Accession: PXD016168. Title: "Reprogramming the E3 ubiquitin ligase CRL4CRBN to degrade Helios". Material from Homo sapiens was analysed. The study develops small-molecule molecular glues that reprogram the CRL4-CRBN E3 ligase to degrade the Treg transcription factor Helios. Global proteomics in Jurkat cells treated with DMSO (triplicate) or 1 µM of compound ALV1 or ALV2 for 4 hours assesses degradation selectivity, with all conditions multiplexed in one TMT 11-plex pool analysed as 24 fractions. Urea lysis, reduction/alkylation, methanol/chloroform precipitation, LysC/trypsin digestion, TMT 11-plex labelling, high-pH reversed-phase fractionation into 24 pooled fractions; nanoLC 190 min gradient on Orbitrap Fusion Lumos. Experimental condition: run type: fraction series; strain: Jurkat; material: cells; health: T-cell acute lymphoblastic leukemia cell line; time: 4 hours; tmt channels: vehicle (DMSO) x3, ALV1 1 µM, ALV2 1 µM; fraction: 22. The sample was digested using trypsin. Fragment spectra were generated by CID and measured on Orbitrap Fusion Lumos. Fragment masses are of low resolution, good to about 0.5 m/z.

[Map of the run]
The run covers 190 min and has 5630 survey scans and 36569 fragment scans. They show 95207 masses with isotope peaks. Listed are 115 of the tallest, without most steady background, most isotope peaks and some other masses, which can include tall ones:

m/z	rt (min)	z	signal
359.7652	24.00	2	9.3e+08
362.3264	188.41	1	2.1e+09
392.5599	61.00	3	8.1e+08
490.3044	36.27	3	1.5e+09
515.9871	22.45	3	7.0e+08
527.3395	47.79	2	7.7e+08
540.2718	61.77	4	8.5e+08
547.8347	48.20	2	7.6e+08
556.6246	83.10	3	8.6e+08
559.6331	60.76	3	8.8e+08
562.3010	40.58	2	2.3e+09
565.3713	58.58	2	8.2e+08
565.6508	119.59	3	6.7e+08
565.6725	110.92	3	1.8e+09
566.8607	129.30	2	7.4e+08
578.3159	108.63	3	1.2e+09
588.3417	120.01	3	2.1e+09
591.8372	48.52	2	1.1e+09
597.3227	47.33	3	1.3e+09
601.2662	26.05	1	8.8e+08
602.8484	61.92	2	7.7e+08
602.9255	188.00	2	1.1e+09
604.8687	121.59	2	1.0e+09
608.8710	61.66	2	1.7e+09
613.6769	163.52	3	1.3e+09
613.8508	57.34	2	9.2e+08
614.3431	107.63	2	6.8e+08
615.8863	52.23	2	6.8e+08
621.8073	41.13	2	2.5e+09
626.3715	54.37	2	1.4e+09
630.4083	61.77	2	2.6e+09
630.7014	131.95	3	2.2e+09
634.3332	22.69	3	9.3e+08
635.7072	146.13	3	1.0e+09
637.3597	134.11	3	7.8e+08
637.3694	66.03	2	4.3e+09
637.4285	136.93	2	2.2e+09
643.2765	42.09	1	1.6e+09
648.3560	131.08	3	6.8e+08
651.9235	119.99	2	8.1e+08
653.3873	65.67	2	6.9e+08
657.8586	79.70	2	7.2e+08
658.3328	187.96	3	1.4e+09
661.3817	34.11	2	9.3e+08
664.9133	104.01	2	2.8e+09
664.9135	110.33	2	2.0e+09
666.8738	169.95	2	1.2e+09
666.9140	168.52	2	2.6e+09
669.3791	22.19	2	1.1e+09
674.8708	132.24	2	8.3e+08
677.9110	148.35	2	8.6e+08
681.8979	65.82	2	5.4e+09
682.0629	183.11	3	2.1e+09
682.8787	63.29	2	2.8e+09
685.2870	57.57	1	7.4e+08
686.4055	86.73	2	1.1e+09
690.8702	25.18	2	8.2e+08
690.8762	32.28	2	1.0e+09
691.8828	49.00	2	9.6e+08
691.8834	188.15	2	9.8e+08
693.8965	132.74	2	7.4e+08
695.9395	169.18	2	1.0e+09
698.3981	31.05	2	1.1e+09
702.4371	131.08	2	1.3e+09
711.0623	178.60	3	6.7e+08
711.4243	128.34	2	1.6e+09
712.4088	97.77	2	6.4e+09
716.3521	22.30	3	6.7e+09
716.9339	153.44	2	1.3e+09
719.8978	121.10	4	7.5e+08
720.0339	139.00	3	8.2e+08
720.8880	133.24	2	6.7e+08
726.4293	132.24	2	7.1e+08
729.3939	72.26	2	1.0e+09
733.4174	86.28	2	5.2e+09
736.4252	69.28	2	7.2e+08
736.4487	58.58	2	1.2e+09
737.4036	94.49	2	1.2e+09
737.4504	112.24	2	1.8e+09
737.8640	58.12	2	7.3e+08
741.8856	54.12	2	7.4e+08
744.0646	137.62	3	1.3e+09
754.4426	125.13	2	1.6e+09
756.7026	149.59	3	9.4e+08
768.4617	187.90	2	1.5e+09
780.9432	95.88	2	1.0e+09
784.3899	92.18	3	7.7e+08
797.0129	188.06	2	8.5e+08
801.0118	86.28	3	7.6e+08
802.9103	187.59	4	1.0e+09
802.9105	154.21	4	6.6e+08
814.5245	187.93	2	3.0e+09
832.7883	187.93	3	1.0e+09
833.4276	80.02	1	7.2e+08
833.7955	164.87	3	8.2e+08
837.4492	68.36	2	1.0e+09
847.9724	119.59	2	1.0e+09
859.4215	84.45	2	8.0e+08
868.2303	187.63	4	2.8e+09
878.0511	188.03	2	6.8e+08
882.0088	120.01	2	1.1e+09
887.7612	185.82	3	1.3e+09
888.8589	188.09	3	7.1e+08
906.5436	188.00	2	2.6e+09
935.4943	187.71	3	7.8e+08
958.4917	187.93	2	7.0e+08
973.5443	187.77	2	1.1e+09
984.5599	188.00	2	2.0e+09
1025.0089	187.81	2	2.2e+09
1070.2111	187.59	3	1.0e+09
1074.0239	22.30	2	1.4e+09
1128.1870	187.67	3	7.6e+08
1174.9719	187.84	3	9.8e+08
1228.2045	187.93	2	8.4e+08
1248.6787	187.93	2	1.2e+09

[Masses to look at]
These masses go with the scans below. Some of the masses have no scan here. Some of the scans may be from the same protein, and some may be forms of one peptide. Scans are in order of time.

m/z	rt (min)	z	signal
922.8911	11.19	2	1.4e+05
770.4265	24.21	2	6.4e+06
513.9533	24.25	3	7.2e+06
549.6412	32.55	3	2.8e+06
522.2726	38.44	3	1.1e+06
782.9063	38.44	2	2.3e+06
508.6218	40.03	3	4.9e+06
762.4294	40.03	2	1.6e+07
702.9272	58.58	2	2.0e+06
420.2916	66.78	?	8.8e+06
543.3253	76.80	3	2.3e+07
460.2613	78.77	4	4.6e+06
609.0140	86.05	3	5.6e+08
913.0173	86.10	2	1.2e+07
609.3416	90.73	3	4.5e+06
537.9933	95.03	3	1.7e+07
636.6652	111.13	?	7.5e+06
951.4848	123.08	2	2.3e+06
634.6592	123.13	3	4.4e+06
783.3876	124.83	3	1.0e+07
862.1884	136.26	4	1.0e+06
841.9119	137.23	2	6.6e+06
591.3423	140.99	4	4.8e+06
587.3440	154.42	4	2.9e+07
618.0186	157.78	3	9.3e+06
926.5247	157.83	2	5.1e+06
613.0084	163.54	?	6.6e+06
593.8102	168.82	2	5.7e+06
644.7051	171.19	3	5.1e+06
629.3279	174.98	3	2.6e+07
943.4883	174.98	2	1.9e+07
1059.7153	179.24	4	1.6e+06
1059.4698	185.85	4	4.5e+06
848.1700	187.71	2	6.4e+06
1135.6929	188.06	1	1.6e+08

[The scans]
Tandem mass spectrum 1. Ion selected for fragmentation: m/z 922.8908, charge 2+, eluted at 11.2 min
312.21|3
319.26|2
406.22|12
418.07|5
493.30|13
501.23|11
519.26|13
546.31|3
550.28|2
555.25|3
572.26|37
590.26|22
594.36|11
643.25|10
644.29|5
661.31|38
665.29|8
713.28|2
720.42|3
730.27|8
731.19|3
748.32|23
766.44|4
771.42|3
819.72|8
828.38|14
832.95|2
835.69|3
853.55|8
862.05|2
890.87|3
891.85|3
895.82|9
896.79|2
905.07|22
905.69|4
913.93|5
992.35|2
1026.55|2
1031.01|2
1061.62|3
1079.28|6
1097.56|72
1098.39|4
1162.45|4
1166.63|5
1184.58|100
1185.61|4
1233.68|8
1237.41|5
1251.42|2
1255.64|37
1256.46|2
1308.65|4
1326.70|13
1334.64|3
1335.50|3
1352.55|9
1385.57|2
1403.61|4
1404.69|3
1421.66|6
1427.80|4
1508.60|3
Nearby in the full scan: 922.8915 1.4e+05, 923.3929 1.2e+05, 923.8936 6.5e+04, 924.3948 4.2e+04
Assigned peaks: 1184.58 (y12), 1097.56 (y11), 661.31 (b6), 1255.64 (y13), 572.26 (b5-18), 748.32 (b7), 590.26 (b5), 828.38 (b8-17), 1326.70 (y14), 493.30 (y5), 519.26 (b4), 406.22 (y4), 594.36 (y6), 501.23 (b4-18), 643.25 (b6-18), 1352.55 (b13), 730.27 (b7-18), 853.55 (y9), 665.29 (y7), 1233.68 (b12-18), 1421.66 (b14-18), 913.93 (prec-18^2+), 1166.63 (y12-18), 1427.80 (y15), 1098.39 (y11 isotope), 1308.65 (y14-18), 1162.45 (b11-18), 1185.61 (y12 isotope), 766.44 (y8), 720.42 (a7), 1334.64 (b13-18), 731.19 (b7-18 isotope), 1508.60 (b15-18), 771.42 (y16^2+), 1251.42 (b12), 319.26 (y3), 992.35 (b9), 1256.46 (y13 isotope)
ID: [Acetyl]-M[Oxidation]NNTAASPM[Oxidation]STATSSSGR
ID confidence: very high

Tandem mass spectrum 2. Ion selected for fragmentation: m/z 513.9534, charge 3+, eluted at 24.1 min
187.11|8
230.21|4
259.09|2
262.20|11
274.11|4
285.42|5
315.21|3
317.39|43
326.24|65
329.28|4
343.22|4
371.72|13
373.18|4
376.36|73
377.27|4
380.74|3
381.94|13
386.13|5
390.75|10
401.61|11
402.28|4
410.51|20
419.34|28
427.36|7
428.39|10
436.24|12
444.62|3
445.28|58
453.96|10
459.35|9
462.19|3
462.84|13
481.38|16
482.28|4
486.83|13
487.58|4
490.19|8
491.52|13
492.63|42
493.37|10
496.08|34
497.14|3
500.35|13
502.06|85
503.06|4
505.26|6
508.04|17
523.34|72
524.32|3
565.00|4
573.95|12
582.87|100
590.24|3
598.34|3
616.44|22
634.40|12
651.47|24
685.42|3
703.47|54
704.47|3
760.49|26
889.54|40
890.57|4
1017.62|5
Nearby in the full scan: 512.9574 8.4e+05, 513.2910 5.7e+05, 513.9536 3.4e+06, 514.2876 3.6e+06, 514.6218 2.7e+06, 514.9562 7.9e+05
Assigned peaks: 582.87 (b9^2+), 376.36 (y1), 523.34 (y2), 326.24 (y3^2+), 445.28 (b7^2+), 703.47 (b5), 889.54 (b7), 419.34 (y5^2+), 760.49 (b6), 651.47 (y3), 616.44 (b4), 508.04 (prec-18^3+), 500.35 (b8-18^2+), 462.84 (y6^2+), 371.72 (b6-18^2+), 436.24 (b7-18^2+), 573.95 (b9-18^2+), 634.40 (y3-17), 262.20 (y2^2+), 428.39 (b2), 390.75 (y4^2+), 453.96 (y6-18^2+), 1017.62 (b8), 890.57 (b7 isotope), 329.28 (b1), 343.22 (b5-18^2+), 377.27 (y1 isotope), 704.47 (b5 isotope), 524.32 (y2 isotope), 380.74 (b6^2+), 685.42 (b5-18)
ID: [TMT6plex]-VVSTSGEQM[Oxidation]K[TMT6plex]
ID confidence: very high

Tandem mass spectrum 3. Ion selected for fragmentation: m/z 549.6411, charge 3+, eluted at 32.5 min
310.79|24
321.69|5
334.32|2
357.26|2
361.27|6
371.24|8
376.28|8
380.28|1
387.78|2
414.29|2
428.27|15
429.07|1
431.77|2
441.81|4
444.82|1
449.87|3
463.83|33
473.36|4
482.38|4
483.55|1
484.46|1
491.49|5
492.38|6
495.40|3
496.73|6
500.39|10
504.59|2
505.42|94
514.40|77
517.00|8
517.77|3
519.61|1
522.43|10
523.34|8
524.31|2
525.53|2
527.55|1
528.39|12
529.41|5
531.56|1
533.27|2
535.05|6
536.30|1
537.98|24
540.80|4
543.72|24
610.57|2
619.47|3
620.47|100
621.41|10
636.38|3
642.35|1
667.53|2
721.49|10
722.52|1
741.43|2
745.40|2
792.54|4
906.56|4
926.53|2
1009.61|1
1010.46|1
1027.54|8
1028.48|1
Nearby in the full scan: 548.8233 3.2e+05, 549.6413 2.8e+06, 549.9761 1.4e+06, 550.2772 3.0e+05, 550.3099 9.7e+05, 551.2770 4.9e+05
Assigned peaks: 620.47 (y3), 505.42 (y2-18 or b7-18^2+), 514.40 (b7^2+), 463.83 (b6^2+), 543.72 (prec-18^3+), 310.79 (y3^2+), 428.27 (b5^2+), 621.41 (y3 isotope), 721.49 (y4), 376.28 (y1), 523.34 (y2), 371.24 (b4^2+), 1027.54 (b7), 361.27 (y4^2+), 321.69 (b3^2+), 792.54 (y5), 906.56 (y6), 495.40 (b2), 926.53 (b6), 741.43 (b4), 524.31 (y2 isotope), 722.52 (y4 isotope), 1028.48 (b7 isotope)
ID: [TMT6plex]-QHM[Oxidation]VNATPFK[TMT6plex]
ID confidence: very high

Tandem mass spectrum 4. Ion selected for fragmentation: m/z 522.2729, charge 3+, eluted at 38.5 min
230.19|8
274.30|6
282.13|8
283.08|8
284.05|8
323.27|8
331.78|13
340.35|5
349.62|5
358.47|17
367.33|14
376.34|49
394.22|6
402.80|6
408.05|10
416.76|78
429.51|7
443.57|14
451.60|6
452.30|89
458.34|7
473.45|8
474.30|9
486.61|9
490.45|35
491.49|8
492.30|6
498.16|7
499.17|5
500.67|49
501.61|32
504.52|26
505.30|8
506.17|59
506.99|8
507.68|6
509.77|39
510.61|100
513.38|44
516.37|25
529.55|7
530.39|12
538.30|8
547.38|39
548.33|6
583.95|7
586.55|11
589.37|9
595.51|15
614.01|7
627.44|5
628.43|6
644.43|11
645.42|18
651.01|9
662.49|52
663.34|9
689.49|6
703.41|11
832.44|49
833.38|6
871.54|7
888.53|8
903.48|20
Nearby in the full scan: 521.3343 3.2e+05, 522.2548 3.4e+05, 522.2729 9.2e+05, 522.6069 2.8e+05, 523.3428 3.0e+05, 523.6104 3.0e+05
Assigned peaks: 452.30 (b6^2+), 416.76 (b5^2+), 662.49 (y4), 832.44 (b5), 376.34 (y1), 547.38 (y3), 509.77 (b7^2+), 490.45 (y2), 516.37 (prec-18^3+), 903.48 (b6), 645.42 (y4-17), 595.51 (b9^2+), 367.33 (y5^2+), 331.78 (y4^2+), 530.39 (y3-17), 586.55 (b9-18^2+), 644.43 (y4-18), 703.41 (b4), 474.30 (b2), 663.34 (y4 isotope), 589.37 (b3), 538.30 (b8^2+), 491.49 (y2 isotope), 833.38 (b5 isotope), 274.30 (y3^2+), 548.33 (y3 isotope)
ID: [TMT6plex]-MLDNEADGNK[TMT6plex]
ID confidence: very high

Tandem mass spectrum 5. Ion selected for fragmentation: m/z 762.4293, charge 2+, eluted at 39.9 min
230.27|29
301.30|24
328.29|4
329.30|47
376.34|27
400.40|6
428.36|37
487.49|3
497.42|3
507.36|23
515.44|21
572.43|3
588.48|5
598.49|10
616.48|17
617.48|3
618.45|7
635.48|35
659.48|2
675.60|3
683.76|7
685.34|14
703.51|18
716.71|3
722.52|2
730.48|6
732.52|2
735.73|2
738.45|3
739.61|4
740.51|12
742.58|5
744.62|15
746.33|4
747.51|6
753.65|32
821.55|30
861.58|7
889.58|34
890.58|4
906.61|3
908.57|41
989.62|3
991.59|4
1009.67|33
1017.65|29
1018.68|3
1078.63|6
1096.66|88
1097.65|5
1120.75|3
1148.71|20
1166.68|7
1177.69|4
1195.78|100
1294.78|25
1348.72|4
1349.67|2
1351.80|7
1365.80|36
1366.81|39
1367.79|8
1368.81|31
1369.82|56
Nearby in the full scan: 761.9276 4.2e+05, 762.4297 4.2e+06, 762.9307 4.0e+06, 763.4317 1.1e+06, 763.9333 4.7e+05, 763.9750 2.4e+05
Compared with scan 2, this peptide measures about 15.99 Da lighter. Recurring here: that scan's b1, b2, b4, b5, b7, b8 and y1. Shifted by that mass: scan 2's y2 to 507.36, y3 to 635.48.
Assigned peaks: 1195.78 (y9), 1096.66 (y8), 329.30 (b1), 908.57 (y6), 428.36 (b2), 635.48 (y3), 889.58 (b7), 1009.67 (y7), 753.65 (prec-18^2+), 821.55 (y5), 1017.65 (b8), 376.34 (y1), 301.30 (a1), 507.36 (y2), 515.44 (b3), 1148.71 (b9), 703.51 (b5), 616.48 (b4), 598.49 (b4-18), 618.45 (y3-17), 861.58 (a7), 400.40 (a2), 747.51 (y4-17), 1078.63 (y8-18), 742.58 (b6-18), 588.48 (a4), 1097.65 (y8 isotope), 1177.69 (y9-18), 991.59 (y7-18), 989.62 (a8), 497.42 (b3-18), 675.60 (a5), 487.49 (a3), 1018.68 (b8 isotope), 1120.75 (a9), 732.52 (a6)
ID: [TMT6plex]-VVSTSGEQMK[TMT6plex]
ID confidence: very high

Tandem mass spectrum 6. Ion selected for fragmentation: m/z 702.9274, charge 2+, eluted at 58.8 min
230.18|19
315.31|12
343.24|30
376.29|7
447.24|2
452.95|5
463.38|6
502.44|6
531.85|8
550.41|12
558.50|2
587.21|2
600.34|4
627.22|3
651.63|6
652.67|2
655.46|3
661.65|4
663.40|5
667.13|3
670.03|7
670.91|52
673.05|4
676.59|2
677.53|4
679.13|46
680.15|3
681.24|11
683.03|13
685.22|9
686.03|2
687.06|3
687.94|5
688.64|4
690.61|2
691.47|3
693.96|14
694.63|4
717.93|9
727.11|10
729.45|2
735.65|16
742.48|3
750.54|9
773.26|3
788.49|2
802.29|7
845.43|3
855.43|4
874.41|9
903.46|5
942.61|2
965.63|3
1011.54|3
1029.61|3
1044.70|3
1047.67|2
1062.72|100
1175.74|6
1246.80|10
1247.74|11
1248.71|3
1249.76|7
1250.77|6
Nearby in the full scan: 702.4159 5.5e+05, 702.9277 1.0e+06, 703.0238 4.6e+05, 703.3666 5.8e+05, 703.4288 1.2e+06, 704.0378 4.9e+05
Assigned peaks: 1062.72 (y8), 343.24 (b1), 693.96 (prec-18^2+), 550.41 (y3), 315.31 (a1), 750.54 (y5), 531.85 (y8^2+), 376.29 (y1), 463.38 (y2), 663.40 (y4), 855.43 (b6), 655.46 (b4), 1029.61 (b8), 742.48 (b5), 1011.54 (b8-18), 965.63 (y7), 1044.70 (y8-18), 942.61 (b7)
ID: [TMT6plex]-LPSQSLSSK[TMT6plex]
ID confidence: very high

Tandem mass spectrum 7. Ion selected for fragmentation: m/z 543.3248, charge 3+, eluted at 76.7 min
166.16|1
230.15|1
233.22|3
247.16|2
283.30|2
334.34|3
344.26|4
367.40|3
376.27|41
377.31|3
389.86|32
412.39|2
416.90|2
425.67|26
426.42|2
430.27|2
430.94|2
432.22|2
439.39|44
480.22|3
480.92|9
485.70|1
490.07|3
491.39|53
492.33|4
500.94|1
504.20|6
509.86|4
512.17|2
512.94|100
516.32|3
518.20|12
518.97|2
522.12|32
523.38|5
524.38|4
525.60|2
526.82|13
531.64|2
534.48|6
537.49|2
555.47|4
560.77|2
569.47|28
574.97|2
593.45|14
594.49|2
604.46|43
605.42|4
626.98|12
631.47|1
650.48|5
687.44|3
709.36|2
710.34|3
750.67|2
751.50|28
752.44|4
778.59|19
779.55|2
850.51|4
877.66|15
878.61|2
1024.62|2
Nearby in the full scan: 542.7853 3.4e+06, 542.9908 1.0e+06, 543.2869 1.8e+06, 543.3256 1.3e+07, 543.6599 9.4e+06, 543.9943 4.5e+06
Assigned peaks: 512.94 (b7^2+), 491.39 (y2), 439.39 (b6^2+), 604.46 (y3), 376.27 (y1), 389.86 (b5^2+), 751.50 (y4), 569.47 (b8^2+), 425.67 (y5^2+), 778.59 (b5), 877.66 (b6), 593.45 (b3), 518.20 (y7^2+), 626.98 (b9^2+), 480.92 (y6-18^2+), 650.48 (b4), 752.44 (y4 isotope), 605.42 (y3 isotope), 492.33 (y2 isotope), 850.51 (y5), 367.40 (b1), 490.07 (y6^2+), 377.31 (y1 isotope), 779.55 (b5 isotope), 574.97 (y8^2+), 594.49 (b3 isotope), 878.61 (b6 isotope), 1024.62 (b7)
ID: [TMT6plex]-HLIGQVM[Oxidation]IDK[TMT6plex]
ID confidence: very high

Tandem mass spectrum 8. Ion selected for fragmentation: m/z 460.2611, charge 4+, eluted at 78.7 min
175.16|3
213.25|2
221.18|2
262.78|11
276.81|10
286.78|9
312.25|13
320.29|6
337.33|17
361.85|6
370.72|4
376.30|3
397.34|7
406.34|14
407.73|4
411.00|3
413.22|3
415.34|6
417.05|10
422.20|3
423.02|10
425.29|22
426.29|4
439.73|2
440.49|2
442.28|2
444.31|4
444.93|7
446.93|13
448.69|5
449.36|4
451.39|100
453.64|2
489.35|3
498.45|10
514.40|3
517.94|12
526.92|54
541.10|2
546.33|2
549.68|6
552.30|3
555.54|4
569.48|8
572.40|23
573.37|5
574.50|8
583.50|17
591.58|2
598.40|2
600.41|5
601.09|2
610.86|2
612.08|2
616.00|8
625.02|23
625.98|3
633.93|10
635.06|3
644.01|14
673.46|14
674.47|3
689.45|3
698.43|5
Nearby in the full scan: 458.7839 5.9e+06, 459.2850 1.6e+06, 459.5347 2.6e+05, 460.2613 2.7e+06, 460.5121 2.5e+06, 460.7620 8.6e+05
Assigned peaks: 526.92 (b9^2+), 572.40 (y4), 625.02 (b11-18^2+), 425.29 (y3), 337.33 (y5^2+ or y9-18^3+), 583.50 (b10^2+), 406.34 (b6^2+), 673.46 (y5), 644.01 (y12^2+), 312.25 (y2), 517.94 (b9-18^2+), 633.93 (b11^2+), 498.45 (b8^2+), 276.81 (b3^2+), 286.78 (y4^2+), 574.50 (b10-18^2+), 415.34 (b2), 600.41 (y11^2+), 573.37 (y4 isotope), 426.29 (y3 isotope), 175.16 (y1), 552.30 (b3), 514.40 (y9^2+), 674.47 (y5 isotope)
ID: [TMT6plex]-NAHSTAIAGLTFLHR
ID confidence: very high

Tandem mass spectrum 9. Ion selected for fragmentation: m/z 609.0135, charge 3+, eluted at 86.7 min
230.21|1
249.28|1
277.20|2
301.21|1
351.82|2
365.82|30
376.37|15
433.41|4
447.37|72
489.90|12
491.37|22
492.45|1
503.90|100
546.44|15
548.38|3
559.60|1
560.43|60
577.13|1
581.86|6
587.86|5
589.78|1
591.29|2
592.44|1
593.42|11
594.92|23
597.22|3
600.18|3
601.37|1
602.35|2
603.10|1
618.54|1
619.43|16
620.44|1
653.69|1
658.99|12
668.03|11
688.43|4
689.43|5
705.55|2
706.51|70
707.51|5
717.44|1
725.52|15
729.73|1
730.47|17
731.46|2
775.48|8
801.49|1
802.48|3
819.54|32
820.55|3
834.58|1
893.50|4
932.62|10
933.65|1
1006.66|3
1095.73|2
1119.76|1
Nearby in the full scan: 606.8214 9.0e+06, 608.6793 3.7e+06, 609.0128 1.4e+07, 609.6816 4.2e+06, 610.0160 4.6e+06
Assigned peaks: 503.90 (b6^2+), 447.37 (b5^2+), 706.51 (y4), 560.43 (b7^2+), 819.54 (y5), 365.82 (b4^2+), 594.92 (b8-18^2+), 491.37 (y2), 730.47 (b4), 619.43 (y3), 376.37 (y1), 725.52 (b10^2+), 658.99 (b9-18^2+), 593.42 (b3), 668.03 (b9^2+), 932.62 (y6), 707.51 (y4 isotope), 688.43 (y4-18), 893.50 (b5), 548.38 (y7^2+), 1006.66 (b6), 820.55 (y5 isotope), 802.48 (y5-17), 602.35 (y3-17), 1095.73 (y7), 731.46 (b4 isotope), 620.44 (y3 isotope), 933.65 (y6 isotope), 492.45 (y2 isotope)
ID: [TMT6plex]-TVYHYLISQDK[TMT6plex]
ID confidence: very high

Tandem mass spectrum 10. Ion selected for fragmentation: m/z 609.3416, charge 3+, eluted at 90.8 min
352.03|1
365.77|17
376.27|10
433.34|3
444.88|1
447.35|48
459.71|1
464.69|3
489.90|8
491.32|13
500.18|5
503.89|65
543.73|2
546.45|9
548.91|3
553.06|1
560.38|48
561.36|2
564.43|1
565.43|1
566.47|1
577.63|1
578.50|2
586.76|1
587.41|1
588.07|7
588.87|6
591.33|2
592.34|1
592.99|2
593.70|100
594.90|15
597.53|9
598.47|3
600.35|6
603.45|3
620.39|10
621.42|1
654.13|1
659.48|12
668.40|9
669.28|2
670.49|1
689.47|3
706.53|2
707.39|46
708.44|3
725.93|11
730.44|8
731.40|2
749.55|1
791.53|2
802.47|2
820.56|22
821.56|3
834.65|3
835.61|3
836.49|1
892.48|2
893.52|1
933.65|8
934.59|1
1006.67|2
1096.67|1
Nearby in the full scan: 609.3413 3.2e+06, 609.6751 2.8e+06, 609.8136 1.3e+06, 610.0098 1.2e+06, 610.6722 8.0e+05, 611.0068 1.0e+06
Against scan 9, this peptide measures about 0.98 Da heavier. Shared peaks include that scan's b5^2+, b6, b6^2+, b7^2+, b9^2+, b10^2+, y1 and y2.
Assigned peaks: 503.89 (b6^2+), 560.38 (b7^2+), 447.35 (b5^2+), 707.39 (y4), 820.56 (y5), 365.77 (b4^2+), 491.32 (y2), 659.48 (b9-18^2+), 725.93 (b10^2+), 376.27 (y1), 620.39 (y3), 668.40 (b9^2+), 933.65 (y6), 730.44 (b4), 689.47 (y4-18), 708.44 (y4 isotope), 821.56 (y5 isotope), 548.91 (y7^2+), 1006.67 (b6), 731.40 (b4 isotope), 1096.67 (y7), 934.59 (y6 isotope), 621.42 (y3 isotope)
ID: [TMT6plex]-TVYHYLISQ[Deamidated]DK[TMT6plex]
ID confidence: very high

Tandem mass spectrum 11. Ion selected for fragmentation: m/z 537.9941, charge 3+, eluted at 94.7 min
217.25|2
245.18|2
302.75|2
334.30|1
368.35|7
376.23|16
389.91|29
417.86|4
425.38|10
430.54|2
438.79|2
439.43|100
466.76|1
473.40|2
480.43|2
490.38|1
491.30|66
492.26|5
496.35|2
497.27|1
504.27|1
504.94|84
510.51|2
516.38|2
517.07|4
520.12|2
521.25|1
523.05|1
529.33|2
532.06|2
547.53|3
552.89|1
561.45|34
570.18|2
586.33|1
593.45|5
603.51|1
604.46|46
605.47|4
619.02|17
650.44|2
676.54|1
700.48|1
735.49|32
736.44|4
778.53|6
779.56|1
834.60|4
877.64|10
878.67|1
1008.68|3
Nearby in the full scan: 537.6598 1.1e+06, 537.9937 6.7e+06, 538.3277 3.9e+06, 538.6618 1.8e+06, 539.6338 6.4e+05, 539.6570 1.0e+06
Compared with scan 7, this peptide measures about 15.99 Da lighter. Shared peaks include scan 7's b3, b5, b5^2+, b6, b6^2+, y1, y2 and y3. Moved by the same mass, divided by the ion's charge: scan 7's b7 to 1008.68, b7^2+ to 504.94, b8^2+ to 561.45, b9^2+ to 619.02, y4 to 735.49.
Assigned peaks: 439.43 (b6^2+), 504.94 (b7^2+), 491.30 (y2), 604.46 (y3), 561.45 (b8^2+), 735.49 (y4), 389.91 (b5^2+), 619.02 (b9^2+), 376.23 (y1), 877.64 (b6), 368.35 (y4^2+), 778.53 (b5), 492.26 (y2 isotope), 593.45 (b3), 834.60 (y5), 736.44 (y4 isotope), 605.47 (y3 isotope), 417.86 (y5^2+), 1008.68 (b7), 302.75 (y3^2+), 532.06 (prec-18^3+), 878.67 (b6 isotope), 779.56 (b5 isotope)
ID: [TMT6plex]-HLIGQVMIDK[TMT6plex]
ID confidence: very high

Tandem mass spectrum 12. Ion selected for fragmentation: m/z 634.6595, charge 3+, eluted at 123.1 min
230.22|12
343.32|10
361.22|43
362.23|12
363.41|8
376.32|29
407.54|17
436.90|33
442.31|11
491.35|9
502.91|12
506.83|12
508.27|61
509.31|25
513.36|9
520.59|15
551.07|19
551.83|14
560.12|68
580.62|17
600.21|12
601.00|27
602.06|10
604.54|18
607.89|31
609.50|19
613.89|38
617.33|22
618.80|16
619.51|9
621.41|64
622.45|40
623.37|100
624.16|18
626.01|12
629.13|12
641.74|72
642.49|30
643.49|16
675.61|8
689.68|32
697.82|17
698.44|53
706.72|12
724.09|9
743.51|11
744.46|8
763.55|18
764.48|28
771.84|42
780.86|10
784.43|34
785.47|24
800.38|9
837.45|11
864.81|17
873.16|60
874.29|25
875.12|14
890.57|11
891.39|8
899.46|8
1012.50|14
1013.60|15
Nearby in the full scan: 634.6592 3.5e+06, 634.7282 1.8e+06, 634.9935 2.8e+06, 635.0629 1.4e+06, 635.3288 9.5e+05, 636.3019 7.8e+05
Assigned peaks: 641.74 (b9^2+), 560.12 (b8^2+), 621.41 (y5), 508.27 (y4), 361.22 (y3), 784.43 (y6), 642.49 (b4), 509.31 (y4 isotope), 580.62 (y9^2+), 697.82 (b10^2+), 643.49 (b4 isotope), 1012.50 (y8), 502.91 (b7^2+), 362.23 (y3 isotope), 506.83 (y8^2+), 743.51 (b5), 890.57 (b6), 442.31 (b2), 780.86 (y13^2+), 343.32 (b1), 513.36 (b3), 891.39 (b6 isotope)
ID: [TMT6plex]-IVAETM[Oxidation]NNYLFGER
ID confidence: very high

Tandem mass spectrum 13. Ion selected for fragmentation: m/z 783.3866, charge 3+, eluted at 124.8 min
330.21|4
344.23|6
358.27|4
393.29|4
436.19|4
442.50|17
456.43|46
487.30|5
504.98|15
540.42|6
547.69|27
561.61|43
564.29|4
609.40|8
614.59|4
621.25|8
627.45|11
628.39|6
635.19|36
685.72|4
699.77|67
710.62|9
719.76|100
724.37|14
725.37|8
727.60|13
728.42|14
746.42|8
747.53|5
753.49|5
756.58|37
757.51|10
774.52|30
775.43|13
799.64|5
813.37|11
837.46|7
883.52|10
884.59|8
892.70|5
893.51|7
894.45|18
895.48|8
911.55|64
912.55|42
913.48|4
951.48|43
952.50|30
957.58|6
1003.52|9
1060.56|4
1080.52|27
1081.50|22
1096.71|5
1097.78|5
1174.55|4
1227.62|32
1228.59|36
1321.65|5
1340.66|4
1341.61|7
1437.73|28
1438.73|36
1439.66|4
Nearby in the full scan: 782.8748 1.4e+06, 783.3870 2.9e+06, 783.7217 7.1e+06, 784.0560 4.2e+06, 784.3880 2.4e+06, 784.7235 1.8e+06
Assigned peaks: 719.76 (y12^2+), 699.77 (b10^2+), 911.55 (b6), 456.43 (b6^2+), 561.61 (b8^2+), 951.48 (y8), 912.55 (b6 isotope), 756.58 (b12^2+), 635.19 (b9^2+), 1227.62 (y10), 774.52 (b5), 952.50 (y8 isotope), 1437.73 (y12), 1080.52 (y9), 1081.50 (y9 isotope), 894.45 (y7), 504.98 (b7^2+), 724.37 (y5), 775.43 (b5 isotope), 813.37 (b13^2+), 627.45 (b4), 883.52 (a6), 710.62 (y12-18^2+), 746.42 (a5), 725.37 (y5 isotope), 895.48 (y7 isotope), 609.40 (b4-18), 837.46 (y6), 344.23 (b1), 540.42 (b3), 628.39 (b4 isotope), 436.19 (y3), 614.59 (y10^2+), 1340.66 (y11), 564.29 (y4)
ID: [TMT6plex]-NPVSFHPLFEGGLC[Carbamidomethyl]QTC[Carbamidomethyl]R
ID confidence: very high

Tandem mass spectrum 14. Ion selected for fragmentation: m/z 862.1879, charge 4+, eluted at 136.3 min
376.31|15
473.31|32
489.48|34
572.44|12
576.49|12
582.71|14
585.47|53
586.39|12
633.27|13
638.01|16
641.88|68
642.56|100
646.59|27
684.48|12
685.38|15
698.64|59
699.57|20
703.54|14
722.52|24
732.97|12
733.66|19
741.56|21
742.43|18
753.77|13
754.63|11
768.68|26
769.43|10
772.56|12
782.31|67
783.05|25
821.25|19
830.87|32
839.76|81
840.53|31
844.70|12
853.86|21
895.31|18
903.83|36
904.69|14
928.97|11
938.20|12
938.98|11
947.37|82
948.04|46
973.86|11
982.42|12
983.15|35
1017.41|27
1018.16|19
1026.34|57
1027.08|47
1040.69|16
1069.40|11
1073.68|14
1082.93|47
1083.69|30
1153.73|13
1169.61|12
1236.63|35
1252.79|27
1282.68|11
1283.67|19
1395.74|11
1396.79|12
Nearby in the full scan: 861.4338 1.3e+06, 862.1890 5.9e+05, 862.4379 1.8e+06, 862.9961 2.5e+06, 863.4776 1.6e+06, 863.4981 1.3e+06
Assigned peaks: 642.56 (y3), 947.37 (y15^2+), 839.76 (y13^2+), 1026.34 (y17^2+), 585.47 (a3 or b8^2+), 1082.93 (y18^2+), 903.83 (y14^2+), 646.59 (y9^2+), 741.56 (y4 or b4), 821.25 (b13^2+), 376.31 (y1), 1396.79 (b10 isotope), 1169.61 (b8), 684.48 (y17^3+), 982.42 (y16^2+), 1395.74 (b10), 1282.68 (b9)
ID: [TMT6plex]-YYGQN[Deamidated]GQQILSASQDGTLQSFSTVHEK[TMT6plex]
ID confidence: low
Other possibilities: [TMT6plex]-YYGQ[Deamidated]NGQQILSASQDGTLQSFSTVHEK[TMT6plex] [very low]; [TMT6plex]-YYGQNGQQ[Deamidated]ILSASQDGTLQSFSTVHEK[TMT6plex] [very low]; [TMT6plex]-YYGQNGQ[Deamidated]QILSASQDGTLQSFSTVHEK[TMT6plex] [very low]

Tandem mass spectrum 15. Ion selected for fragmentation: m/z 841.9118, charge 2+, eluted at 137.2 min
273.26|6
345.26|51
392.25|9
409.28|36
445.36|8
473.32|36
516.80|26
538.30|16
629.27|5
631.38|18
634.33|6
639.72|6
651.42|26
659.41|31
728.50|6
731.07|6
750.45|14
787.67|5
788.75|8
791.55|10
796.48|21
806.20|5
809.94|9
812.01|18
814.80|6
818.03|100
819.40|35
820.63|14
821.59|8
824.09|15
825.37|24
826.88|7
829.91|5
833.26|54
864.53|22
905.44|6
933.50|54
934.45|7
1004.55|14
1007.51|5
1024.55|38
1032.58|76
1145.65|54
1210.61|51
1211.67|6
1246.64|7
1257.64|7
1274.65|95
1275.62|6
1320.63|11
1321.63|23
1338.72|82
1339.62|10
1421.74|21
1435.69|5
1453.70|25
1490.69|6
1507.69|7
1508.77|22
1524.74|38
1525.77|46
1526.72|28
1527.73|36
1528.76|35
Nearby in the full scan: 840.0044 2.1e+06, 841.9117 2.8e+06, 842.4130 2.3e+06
Assigned peaks: 1274.65 (b8), 1338.72 (y10), 1032.58 (b6), 1145.65 (b7), 833.26 (prec-18^2+), 933.50 (b5), 1210.61 (y9), 345.26 (b1), 1024.55 (y8), 409.28 (y3), 473.32 (b2), 819.40 (b4), 659.41 (b3), 651.42 (y5), 1321.63 (y10-17), 864.53 (y7), 1508.77 (b10), 1421.74 (b9), 631.38 (a3), 538.30 (y4), 1004.55 (a6), 750.45 (y6), 1320.63 (y10-18), 791.55 (a4), 1339.62 (y10 isotope), 392.25 (y3-17), 445.36 (a2), 1246.64 (a8), 1257.64 (b8-17), 934.45 (b5 isotope), 1490.69 (b10-18), 905.44 (a5), 1275.62 (b8 isotope), 634.33 (y5-17), 1211.67 (y9 isotope), 1007.51 (y8-17)
ID: [TMT6plex]-DQWC[Carbamidomethyl]NVLEFSR
ID confidence: very high

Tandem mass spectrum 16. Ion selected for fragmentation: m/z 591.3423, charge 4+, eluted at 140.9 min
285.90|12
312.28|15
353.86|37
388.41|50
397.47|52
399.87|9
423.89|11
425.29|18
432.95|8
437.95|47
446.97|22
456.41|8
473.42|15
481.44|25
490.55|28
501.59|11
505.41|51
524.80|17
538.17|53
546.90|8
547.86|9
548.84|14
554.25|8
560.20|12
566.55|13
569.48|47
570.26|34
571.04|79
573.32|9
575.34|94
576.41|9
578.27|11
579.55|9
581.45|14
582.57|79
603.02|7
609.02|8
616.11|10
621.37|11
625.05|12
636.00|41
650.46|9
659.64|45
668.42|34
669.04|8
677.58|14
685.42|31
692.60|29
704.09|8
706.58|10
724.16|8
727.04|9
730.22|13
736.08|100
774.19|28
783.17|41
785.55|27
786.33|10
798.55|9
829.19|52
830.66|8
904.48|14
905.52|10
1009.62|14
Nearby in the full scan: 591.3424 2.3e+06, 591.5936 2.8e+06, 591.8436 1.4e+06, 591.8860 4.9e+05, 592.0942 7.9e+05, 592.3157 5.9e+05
Assigned peaks: 736.08 (y13^2+), 538.17 (y4), 397.47 (b5^2+), 829.19 (y15^2+), 505.41 (y8^2+), 569.48 (b3), 783.17 (b13^2+), 636.00 (y11^2+), 353.86 (b4^2+), 685.42 (y5), 692.60 (y12^2+), 490.55 (b7^2+), 774.19 (b13-18^2+), 785.55 (y14^2+), 446.97 (b6^2+), 425.29 (y3), 312.28 (y2), 581.45 (b9-18^2+), 548.84 (y9^2+), 1009.62 (y8), 677.58 (b11^2+), 625.05 (b10-18^2+), 706.58 (b4), 798.55 (y6), 399.87 (y6^2+), 830.66 (b14-18^2+), 456.41 (b2), 546.90 (b8^2+)
ID: [TMT6plex]-ILIHSVSLSSSPNIM[Oxidation]LLHR
ID confidence: very high

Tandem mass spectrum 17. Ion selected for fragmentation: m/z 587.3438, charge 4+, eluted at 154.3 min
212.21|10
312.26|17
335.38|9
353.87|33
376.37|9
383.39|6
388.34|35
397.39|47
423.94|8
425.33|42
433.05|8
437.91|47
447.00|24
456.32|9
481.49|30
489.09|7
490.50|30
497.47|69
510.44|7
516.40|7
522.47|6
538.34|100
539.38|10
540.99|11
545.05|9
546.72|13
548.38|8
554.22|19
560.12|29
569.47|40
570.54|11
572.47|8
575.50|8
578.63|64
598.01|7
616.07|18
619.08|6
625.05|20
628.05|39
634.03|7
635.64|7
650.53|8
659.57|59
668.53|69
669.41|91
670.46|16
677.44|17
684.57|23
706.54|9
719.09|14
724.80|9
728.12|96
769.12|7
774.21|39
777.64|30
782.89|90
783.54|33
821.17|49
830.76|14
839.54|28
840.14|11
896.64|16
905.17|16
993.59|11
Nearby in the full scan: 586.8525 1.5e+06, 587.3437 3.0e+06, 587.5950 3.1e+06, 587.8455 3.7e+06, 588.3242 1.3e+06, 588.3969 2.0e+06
Compared with scan 16, the neutral mass is about 15.99 Da lighter. Recurring here: scan 16's b5^2+, b6^2+, b7^2+, b11^2+, b13^2+, y2, y3 and y4. Shifted by that mass, divided by the ion's charge: that scan's y5 to 669.41, y8 to 993.59, y8^2+ to 497.47, y9^2+ to 540.99, y11^2+ to 628.05.
Assigned peaks: 538.34 (y4), 728.12 (y13^2+), 669.41 (y5), 782.89 (b13^2+), 497.47 (y8^2+), 821.17 (y15^2+), 397.39 (b5^2+), 425.33 (y3), 569.47 (b3), 628.05 (y11^2+), 353.87 (b4^2+), 777.64 (y14^2+), 490.50 (b7^2+), 839.54 (b14^2+), 447.00 (b6^2+), 684.57 (y12^2+), 625.05 (b10-18^2+ or y17-18^3+), 312.26 (y2), 677.44 (b11^2+), 670.46 (y5 isotope), 896.64 (y7), 905.17 (b15^2+), 830.76 (b14-18^2+), 570.54 (b3 isotope), 540.99 (y9^2+), 993.59 (y8), 539.38 (y4 isotope), 456.32 (b2), 724.80 (b18^3+), 335.38 (y5^2+), 706.54 (b4), 575.50 (y10-18^2+), 634.03 (b10^2+), 619.08 (y11-18^2+)
ID: [TMT6plex]-ILIHSVSLSSSPNIMLLHR
ID confidence: very high

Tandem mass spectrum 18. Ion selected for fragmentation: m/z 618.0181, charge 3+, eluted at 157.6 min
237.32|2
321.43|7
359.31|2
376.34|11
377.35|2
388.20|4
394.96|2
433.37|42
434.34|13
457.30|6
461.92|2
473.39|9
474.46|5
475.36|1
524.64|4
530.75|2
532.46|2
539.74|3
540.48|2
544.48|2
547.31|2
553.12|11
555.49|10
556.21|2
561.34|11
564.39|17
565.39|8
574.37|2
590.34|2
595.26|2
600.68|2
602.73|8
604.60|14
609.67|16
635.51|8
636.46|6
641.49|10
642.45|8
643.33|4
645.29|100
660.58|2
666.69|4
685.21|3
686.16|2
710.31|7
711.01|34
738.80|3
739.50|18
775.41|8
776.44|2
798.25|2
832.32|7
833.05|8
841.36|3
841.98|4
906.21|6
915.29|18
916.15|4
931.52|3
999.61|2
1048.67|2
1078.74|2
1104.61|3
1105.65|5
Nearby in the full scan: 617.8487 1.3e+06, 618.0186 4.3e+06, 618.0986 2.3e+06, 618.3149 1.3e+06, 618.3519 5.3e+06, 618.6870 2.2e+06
Assigned peaks: 645.29 (b11^2+), 433.37 (y2), 564.39 (y3), 609.67 (b10^2+), 434.34 (y2 isotope), 376.34 (y1), 553.12 (b9^2+), 565.39 (y3 isotope), 602.73 (y10^2+), 635.51 (y4), 1104.61 (b9), 931.52 (b7-17), 377.35 (y1 isotope)
ID: [TMT6plex]-LGFTQGDVGLAMGK[TMT6plex]
ID confidence: very high

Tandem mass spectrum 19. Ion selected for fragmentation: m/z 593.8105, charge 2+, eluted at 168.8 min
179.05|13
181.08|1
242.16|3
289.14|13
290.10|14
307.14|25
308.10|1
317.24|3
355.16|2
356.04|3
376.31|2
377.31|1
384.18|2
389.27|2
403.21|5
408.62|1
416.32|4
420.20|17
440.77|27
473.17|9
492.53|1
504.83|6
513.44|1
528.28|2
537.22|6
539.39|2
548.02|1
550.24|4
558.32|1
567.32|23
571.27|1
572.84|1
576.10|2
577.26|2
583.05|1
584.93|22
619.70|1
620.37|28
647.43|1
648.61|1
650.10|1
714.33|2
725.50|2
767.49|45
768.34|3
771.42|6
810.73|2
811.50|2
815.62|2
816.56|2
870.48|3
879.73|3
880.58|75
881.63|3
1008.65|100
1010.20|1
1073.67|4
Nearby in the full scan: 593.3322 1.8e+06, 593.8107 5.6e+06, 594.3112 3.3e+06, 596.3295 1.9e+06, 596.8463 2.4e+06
Assigned peaks: 1008.65 (b7), 880.58 (b6), 767.49 (b5), 620.37 (b4), 307.14 (y2), 567.32 (y4), 584.93 (prec-18^2+), 420.20 (y3), 290.10 (y2-17), 289.14 (y2-18), 179.05 (y1), 473.17 (b3), 771.42 (y6), 403.21 (y3-17), 416.32 (b2), 550.24 (y4-17), 870.48 (y7), 317.24 (b1), 881.63 (b6 isotope), 768.34 (b5 isotope)
ID: [TMT6plex]-SVGFFLQC[Carbamidomethyl]
ID confidence: very high

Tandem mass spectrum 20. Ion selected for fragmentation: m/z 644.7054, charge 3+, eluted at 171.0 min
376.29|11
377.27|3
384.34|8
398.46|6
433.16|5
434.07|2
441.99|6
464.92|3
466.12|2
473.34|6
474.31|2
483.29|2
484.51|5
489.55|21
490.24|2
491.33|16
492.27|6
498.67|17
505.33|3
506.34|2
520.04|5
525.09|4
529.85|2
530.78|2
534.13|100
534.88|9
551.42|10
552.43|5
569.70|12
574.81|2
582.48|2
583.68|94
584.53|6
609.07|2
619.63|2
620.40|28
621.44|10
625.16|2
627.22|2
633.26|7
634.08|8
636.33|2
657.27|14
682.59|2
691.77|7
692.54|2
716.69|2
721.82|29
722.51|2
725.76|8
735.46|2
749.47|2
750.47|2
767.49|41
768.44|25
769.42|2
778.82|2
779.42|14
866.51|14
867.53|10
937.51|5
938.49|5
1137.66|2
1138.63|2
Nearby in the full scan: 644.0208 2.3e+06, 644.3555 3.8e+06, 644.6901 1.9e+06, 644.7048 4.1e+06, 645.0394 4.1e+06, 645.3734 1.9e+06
Assigned peaks: 534.13 (b8^2+), 583.68 (b9^2+), 767.49 (y4), 721.82 (b11^2+), 620.40 (y3), 768.44 (y4 isotope), 489.55 (b7-18^2+), 498.67 (b7^2+), 491.33 (y2), 866.51 (y5), 657.27 (b10^2+), 779.42 (b12^2+), 569.70 (y8^2+), 376.29 (y1), 867.53 (y5 isotope), 621.44 (y3 isotope), 551.42 (b3), 384.34 (y4^2+), 441.99 (b6^2+), 473.34 (y2-18), 492.27 (y2 isotope), 937.51 (y6), 377.27 (y1 isotope), 749.47 (y4-18), 474.31 (y2-18 isotope), 1137.66 (y8)
ID: [TMT6plex]-LAHPFSLAVFEDK[TMT6plex]
ID confidence: very high

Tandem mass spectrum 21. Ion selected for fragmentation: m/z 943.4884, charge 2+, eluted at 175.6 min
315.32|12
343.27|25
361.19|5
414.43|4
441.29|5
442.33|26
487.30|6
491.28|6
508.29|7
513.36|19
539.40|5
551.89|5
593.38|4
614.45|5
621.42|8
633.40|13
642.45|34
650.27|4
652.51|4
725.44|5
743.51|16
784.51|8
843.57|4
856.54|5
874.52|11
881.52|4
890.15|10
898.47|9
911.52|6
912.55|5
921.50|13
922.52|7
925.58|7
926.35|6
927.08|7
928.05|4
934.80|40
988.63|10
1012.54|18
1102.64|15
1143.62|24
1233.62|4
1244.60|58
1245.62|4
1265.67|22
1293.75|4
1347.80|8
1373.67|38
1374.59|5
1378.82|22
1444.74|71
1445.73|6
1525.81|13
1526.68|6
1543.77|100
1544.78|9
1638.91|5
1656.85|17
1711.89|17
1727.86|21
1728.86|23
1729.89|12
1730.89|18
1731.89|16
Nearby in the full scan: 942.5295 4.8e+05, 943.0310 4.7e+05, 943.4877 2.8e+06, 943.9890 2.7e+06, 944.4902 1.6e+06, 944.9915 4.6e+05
Compared with scan 12, this peptide measures about 15.99 Da lighter. The peaks in common include that scan's b3, b4, b5, y3, y4, y5, y6 and y8. Shifted by that mass: that scan's b6 to 874.52.
Assigned peaks: 1543.77 (y13), 1444.74 (y12), 1244.60 (y10), 934.80 (prec-18^2+), 1373.67 (y11), 642.45 (b4), 442.33 (b2), 343.27 (b1), 1143.62 (y9), 1265.67 (b9), 1378.82 (b10), 513.36 (b3), 1012.54 (y8), 1711.89 (b13), 743.51 (b5), 1102.64 (b8), 1525.81 (b11), 315.32 (a1), 874.52 (b6), 988.63 (b7), 898.47 (y7), 1544.78 (y13 isotope), 784.51 (y6), 621.42 (y5), 508.29 (y4), 1445.73 (y12 isotope), 491.28 (y4-17), 614.45 (a4), 856.54 (b6-18), 1374.59 (y11 isotope), 725.44 (b5-18), 361.19 (y3), 881.52 (y7-17), 414.43 (a2), 1245.62 (y10 isotope)
ID: [TMT6plex]-IVAETMNNYLFGER
ID confidence: very high

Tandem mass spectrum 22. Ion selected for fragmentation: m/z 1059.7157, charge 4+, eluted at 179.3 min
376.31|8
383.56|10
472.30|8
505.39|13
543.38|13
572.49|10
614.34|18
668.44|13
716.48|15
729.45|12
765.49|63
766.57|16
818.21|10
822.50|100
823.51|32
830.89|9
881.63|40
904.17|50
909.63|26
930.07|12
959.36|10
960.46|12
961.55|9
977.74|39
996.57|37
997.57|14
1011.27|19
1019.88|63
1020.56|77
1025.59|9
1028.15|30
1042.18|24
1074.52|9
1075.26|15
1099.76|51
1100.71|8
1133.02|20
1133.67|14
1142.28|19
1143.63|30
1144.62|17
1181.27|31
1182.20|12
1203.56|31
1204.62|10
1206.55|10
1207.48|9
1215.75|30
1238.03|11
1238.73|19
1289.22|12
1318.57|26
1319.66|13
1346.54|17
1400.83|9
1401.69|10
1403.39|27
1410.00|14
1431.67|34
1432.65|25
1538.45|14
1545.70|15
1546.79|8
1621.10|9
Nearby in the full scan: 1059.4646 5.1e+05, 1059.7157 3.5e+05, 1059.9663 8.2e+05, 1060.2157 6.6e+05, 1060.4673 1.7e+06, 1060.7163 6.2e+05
Assigned peaks: 822.50 (y5), 765.49 (y4), 1099.76 (y18^2+), 904.17 (y15^2+), 881.63 (b14^2+), 977.74 (y16^2+), 996.57 (y7), 1431.67 (b11), 823.51 (y5 isotope), 1203.56 (b9), 1181.27 (y19^2+), 1143.63 (y8), 1215.75 (b19^2+), 1403.39 (y23^2+), 1318.57 (b10), 909.63 (y6), 1432.65 (b11 isotope), 1042.18 (y17^2+), 1133.02 (b18-18^2+), 1142.28 (b18^2+), 614.34 (b4), 1144.62 (y8 isotope), 1346.54 (y22^2+), 766.57 (y4 isotope), 716.48 (b11^2+), 1545.70 (b12), 997.57 (y7 isotope), 505.39 (y2), 1319.66 (b10 isotope), 543.38 (b3), 668.44 (y3), 729.45 (b5), 1238.03 (y20^2+), 572.49 (y8^2+), 1204.62 (b9 isotope), 959.36 (b7), 1206.55 (b19-18^2+), 1401.69 (y11 isotope), 818.21 (y13^2+), 383.56 (y4^2+), 1400.83 (y11), 1074.52 (b8), 1546.79 (b12 isotope), 472.30 (b2), 376.31 (y1)
ID: [TMT6plex]-NQAADDDDEDLNDTNYDEFN[Deamidated]GYAGSLFSSGPYEK[TMT6plex]
ID confidence: moderate

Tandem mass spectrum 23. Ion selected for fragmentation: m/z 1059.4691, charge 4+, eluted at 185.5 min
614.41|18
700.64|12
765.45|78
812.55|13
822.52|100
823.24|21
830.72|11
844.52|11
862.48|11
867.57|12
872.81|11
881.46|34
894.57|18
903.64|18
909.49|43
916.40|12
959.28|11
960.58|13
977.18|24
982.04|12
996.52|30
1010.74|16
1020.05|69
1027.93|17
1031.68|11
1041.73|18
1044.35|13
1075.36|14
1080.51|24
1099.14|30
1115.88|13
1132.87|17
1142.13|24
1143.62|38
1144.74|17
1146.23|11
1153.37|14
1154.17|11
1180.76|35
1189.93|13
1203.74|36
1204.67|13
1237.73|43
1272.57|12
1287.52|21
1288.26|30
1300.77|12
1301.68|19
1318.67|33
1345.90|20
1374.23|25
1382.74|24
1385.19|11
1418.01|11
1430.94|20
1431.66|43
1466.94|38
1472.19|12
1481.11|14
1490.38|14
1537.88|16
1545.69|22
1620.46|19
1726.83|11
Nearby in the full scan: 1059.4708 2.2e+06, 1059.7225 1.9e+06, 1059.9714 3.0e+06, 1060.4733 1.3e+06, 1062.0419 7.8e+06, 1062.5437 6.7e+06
Assigned peaks: 822.52 (y5), 765.45 (y4), 1020.05 (b16^2+), 1431.66 (b11), 909.49 (y6), 1237.73 (y20^2+), 1143.62 (y8), 1180.76 (y19^2+), 881.46 (b14^2+), 1318.67 (b10), 996.52 (y7), 1099.14 (y18^2+), 1288.26 (y21^2+), 1142.13 (b18^2+), 1382.74 (b22^2+ or y11-18), 977.18 (y16^2+), 1545.69 (b12), 1345.90 (y22^2+), 1620.46 (b27^2+), 614.41 (b4), 1041.73 (y17^2+), 903.64 (y15^2+), 1144.74 (y8 isotope), 1537.88 (b26-18^2+), 1490.38 (b25^2+), 1481.11 (b25-18^2+), 1272.57 (b20^2+), 1726.83 (b30-18^2+), 1418.01 (b23^2+), 844.52 (b6)
ID: [TMT6plex]-NQAADDDDEDLNDTNYDEFNGYAGSLFSSGPYEK[TMT6plex]
ID confidence: very high

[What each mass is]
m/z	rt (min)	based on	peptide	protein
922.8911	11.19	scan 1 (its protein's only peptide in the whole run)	[Acetyl]-M[Oxidation]NNTAASPM[Oxidation]STATSSSGR	SUPT3H (rests on one peptide)
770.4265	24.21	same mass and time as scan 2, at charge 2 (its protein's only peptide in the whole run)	[TMT6plex]-VVSTSGEQM[Oxidation]K[TMT6plex]	IKZF1 (rests on one peptide)
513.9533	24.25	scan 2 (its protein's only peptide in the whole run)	[TMT6plex]-VVSTSGEQM[Oxidation]K[TMT6plex]	IKZF1 (rests on one peptide)
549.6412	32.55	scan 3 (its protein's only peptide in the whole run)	[TMT6plex]-QHM[Oxidation]VNATPFK[TMT6plex]	ISG20L2 (rests on one peptide)
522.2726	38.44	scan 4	[TMT6plex]-MLDNEADGNK[TMT6plex]	USP7
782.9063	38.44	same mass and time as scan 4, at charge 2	[TMT6plex]-MLDNEADGNK[TMT6plex]	USP7
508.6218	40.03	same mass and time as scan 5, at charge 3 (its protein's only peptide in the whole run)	[TMT6plex]-VVSTSGEQMK[TMT6plex]	IKZF1 (rests on one peptide)
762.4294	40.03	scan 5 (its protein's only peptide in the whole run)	[TMT6plex]-VVSTSGEQMK[TMT6plex]	IKZF1 (rests on one peptide)
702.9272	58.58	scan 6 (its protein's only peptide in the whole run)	[TMT6plex]-LPSQSLSSK[TMT6plex]	PHF19 (rests on one peptide)
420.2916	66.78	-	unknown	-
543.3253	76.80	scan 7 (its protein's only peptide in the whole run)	[TMT6plex]-HLIGQVM[Oxidation]IDK[TMT6plex]	TRMT5 (rests on one peptide)
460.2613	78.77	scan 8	[TMT6plex]-NAHSTAIAGLTFLHR	WDR36
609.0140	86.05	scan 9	[TMT6plex]-TVYHYLISQDK[TMT6plex]	ZAP70
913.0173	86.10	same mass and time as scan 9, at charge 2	[TMT6plex]-TVYHYLISQDK[TMT6plex]	ZAP70
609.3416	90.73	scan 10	[TMT6plex]-TVYHYLISQ[Deamidated]DK[TMT6plex]	ZAP70
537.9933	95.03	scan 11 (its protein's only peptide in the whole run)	[TMT6plex]-HLIGQVMIDK[TMT6plex]	TRMT5 (rests on one peptide)
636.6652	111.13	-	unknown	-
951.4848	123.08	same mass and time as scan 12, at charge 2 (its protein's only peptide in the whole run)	[TMT6plex]-IVAETM[Oxidation]NNYLFGER	NIFK (rests on one peptide)
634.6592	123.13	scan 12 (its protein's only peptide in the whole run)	[TMT6plex]-IVAETM[Oxidation]NNYLFGER	NIFK (rests on one peptide)
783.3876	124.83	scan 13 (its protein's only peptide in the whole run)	[TMT6plex]-NPVSFHPLFEGGLC[Carbamidomethyl]QTC[Carbamidomethyl]R	DNMT3B (rests on one peptide)
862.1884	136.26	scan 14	[TMT6plex]-YYGQN[Deamidated]GQQILSASQDGTLQSFSTVHEK[TMT6plex] (site uncertain)	WDR36
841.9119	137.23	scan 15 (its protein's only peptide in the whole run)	[TMT6plex]-DQWC[Carbamidomethyl]NVLEFSR	DCUN1D4 (rests on one peptide)
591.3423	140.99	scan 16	[TMT6plex]-ILIHSVSLSSSPNIM[Oxidation]LLHR	WDR36
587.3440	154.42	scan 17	[TMT6plex]-ILIHSVSLSSSPNIMLLHR	WDR36
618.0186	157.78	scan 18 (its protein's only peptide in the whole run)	[TMT6plex]-LGFTQGDVGLAMGK[TMT6plex]	POU2F1 (or a close relative) (rests on one peptide)
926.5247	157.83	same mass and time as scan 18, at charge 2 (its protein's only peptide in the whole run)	[TMT6plex]-LGFTQGDVGLAMGK[TMT6plex]	POU2F1 (or a close relative) (rests on one peptide)
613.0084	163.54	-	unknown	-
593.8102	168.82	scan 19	[TMT6plex]-SVGFFLQC[Carbamidomethyl]	USP7
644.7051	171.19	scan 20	[TMT6plex]-LAHPFSLAVFEDK[TMT6plex]	LDLR
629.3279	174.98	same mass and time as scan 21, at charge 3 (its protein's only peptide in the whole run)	[TMT6plex]-IVAETMNNYLFGER	NIFK (rests on one peptide)
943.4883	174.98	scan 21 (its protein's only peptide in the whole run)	[TMT6plex]-IVAETMNNYLFGER	NIFK (rests on one peptide)
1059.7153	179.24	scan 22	[TMT6plex]-NQAADDDDEDLNDTNYDEFN[Deamidated]GYAGSLFSSGPYEK[TMT6plex] (uncertain)	PRPF6, if the peptide is right
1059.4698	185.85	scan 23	[TMT6plex]-NQAADDDDEDLNDTNYDEFNGYAGSLFSSGPYEK[TMT6plex]	PRPF6
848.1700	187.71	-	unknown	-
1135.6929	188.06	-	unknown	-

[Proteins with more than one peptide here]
- Scans 4 and 19: 2 peptides of Ubiquitin carboxyl-terminal hydrolase 7 (USP7, Q93009). These scans cover residues 114-121 and 637-646 of its 1102 residues.
- Scans 8, 14, 16 and 17: 3 peptides of WD repeat-containing protein 36 (WDR36, Q8NI36). These scans cover residues 274-288, 331-357 and 516-534 of its 895 residues.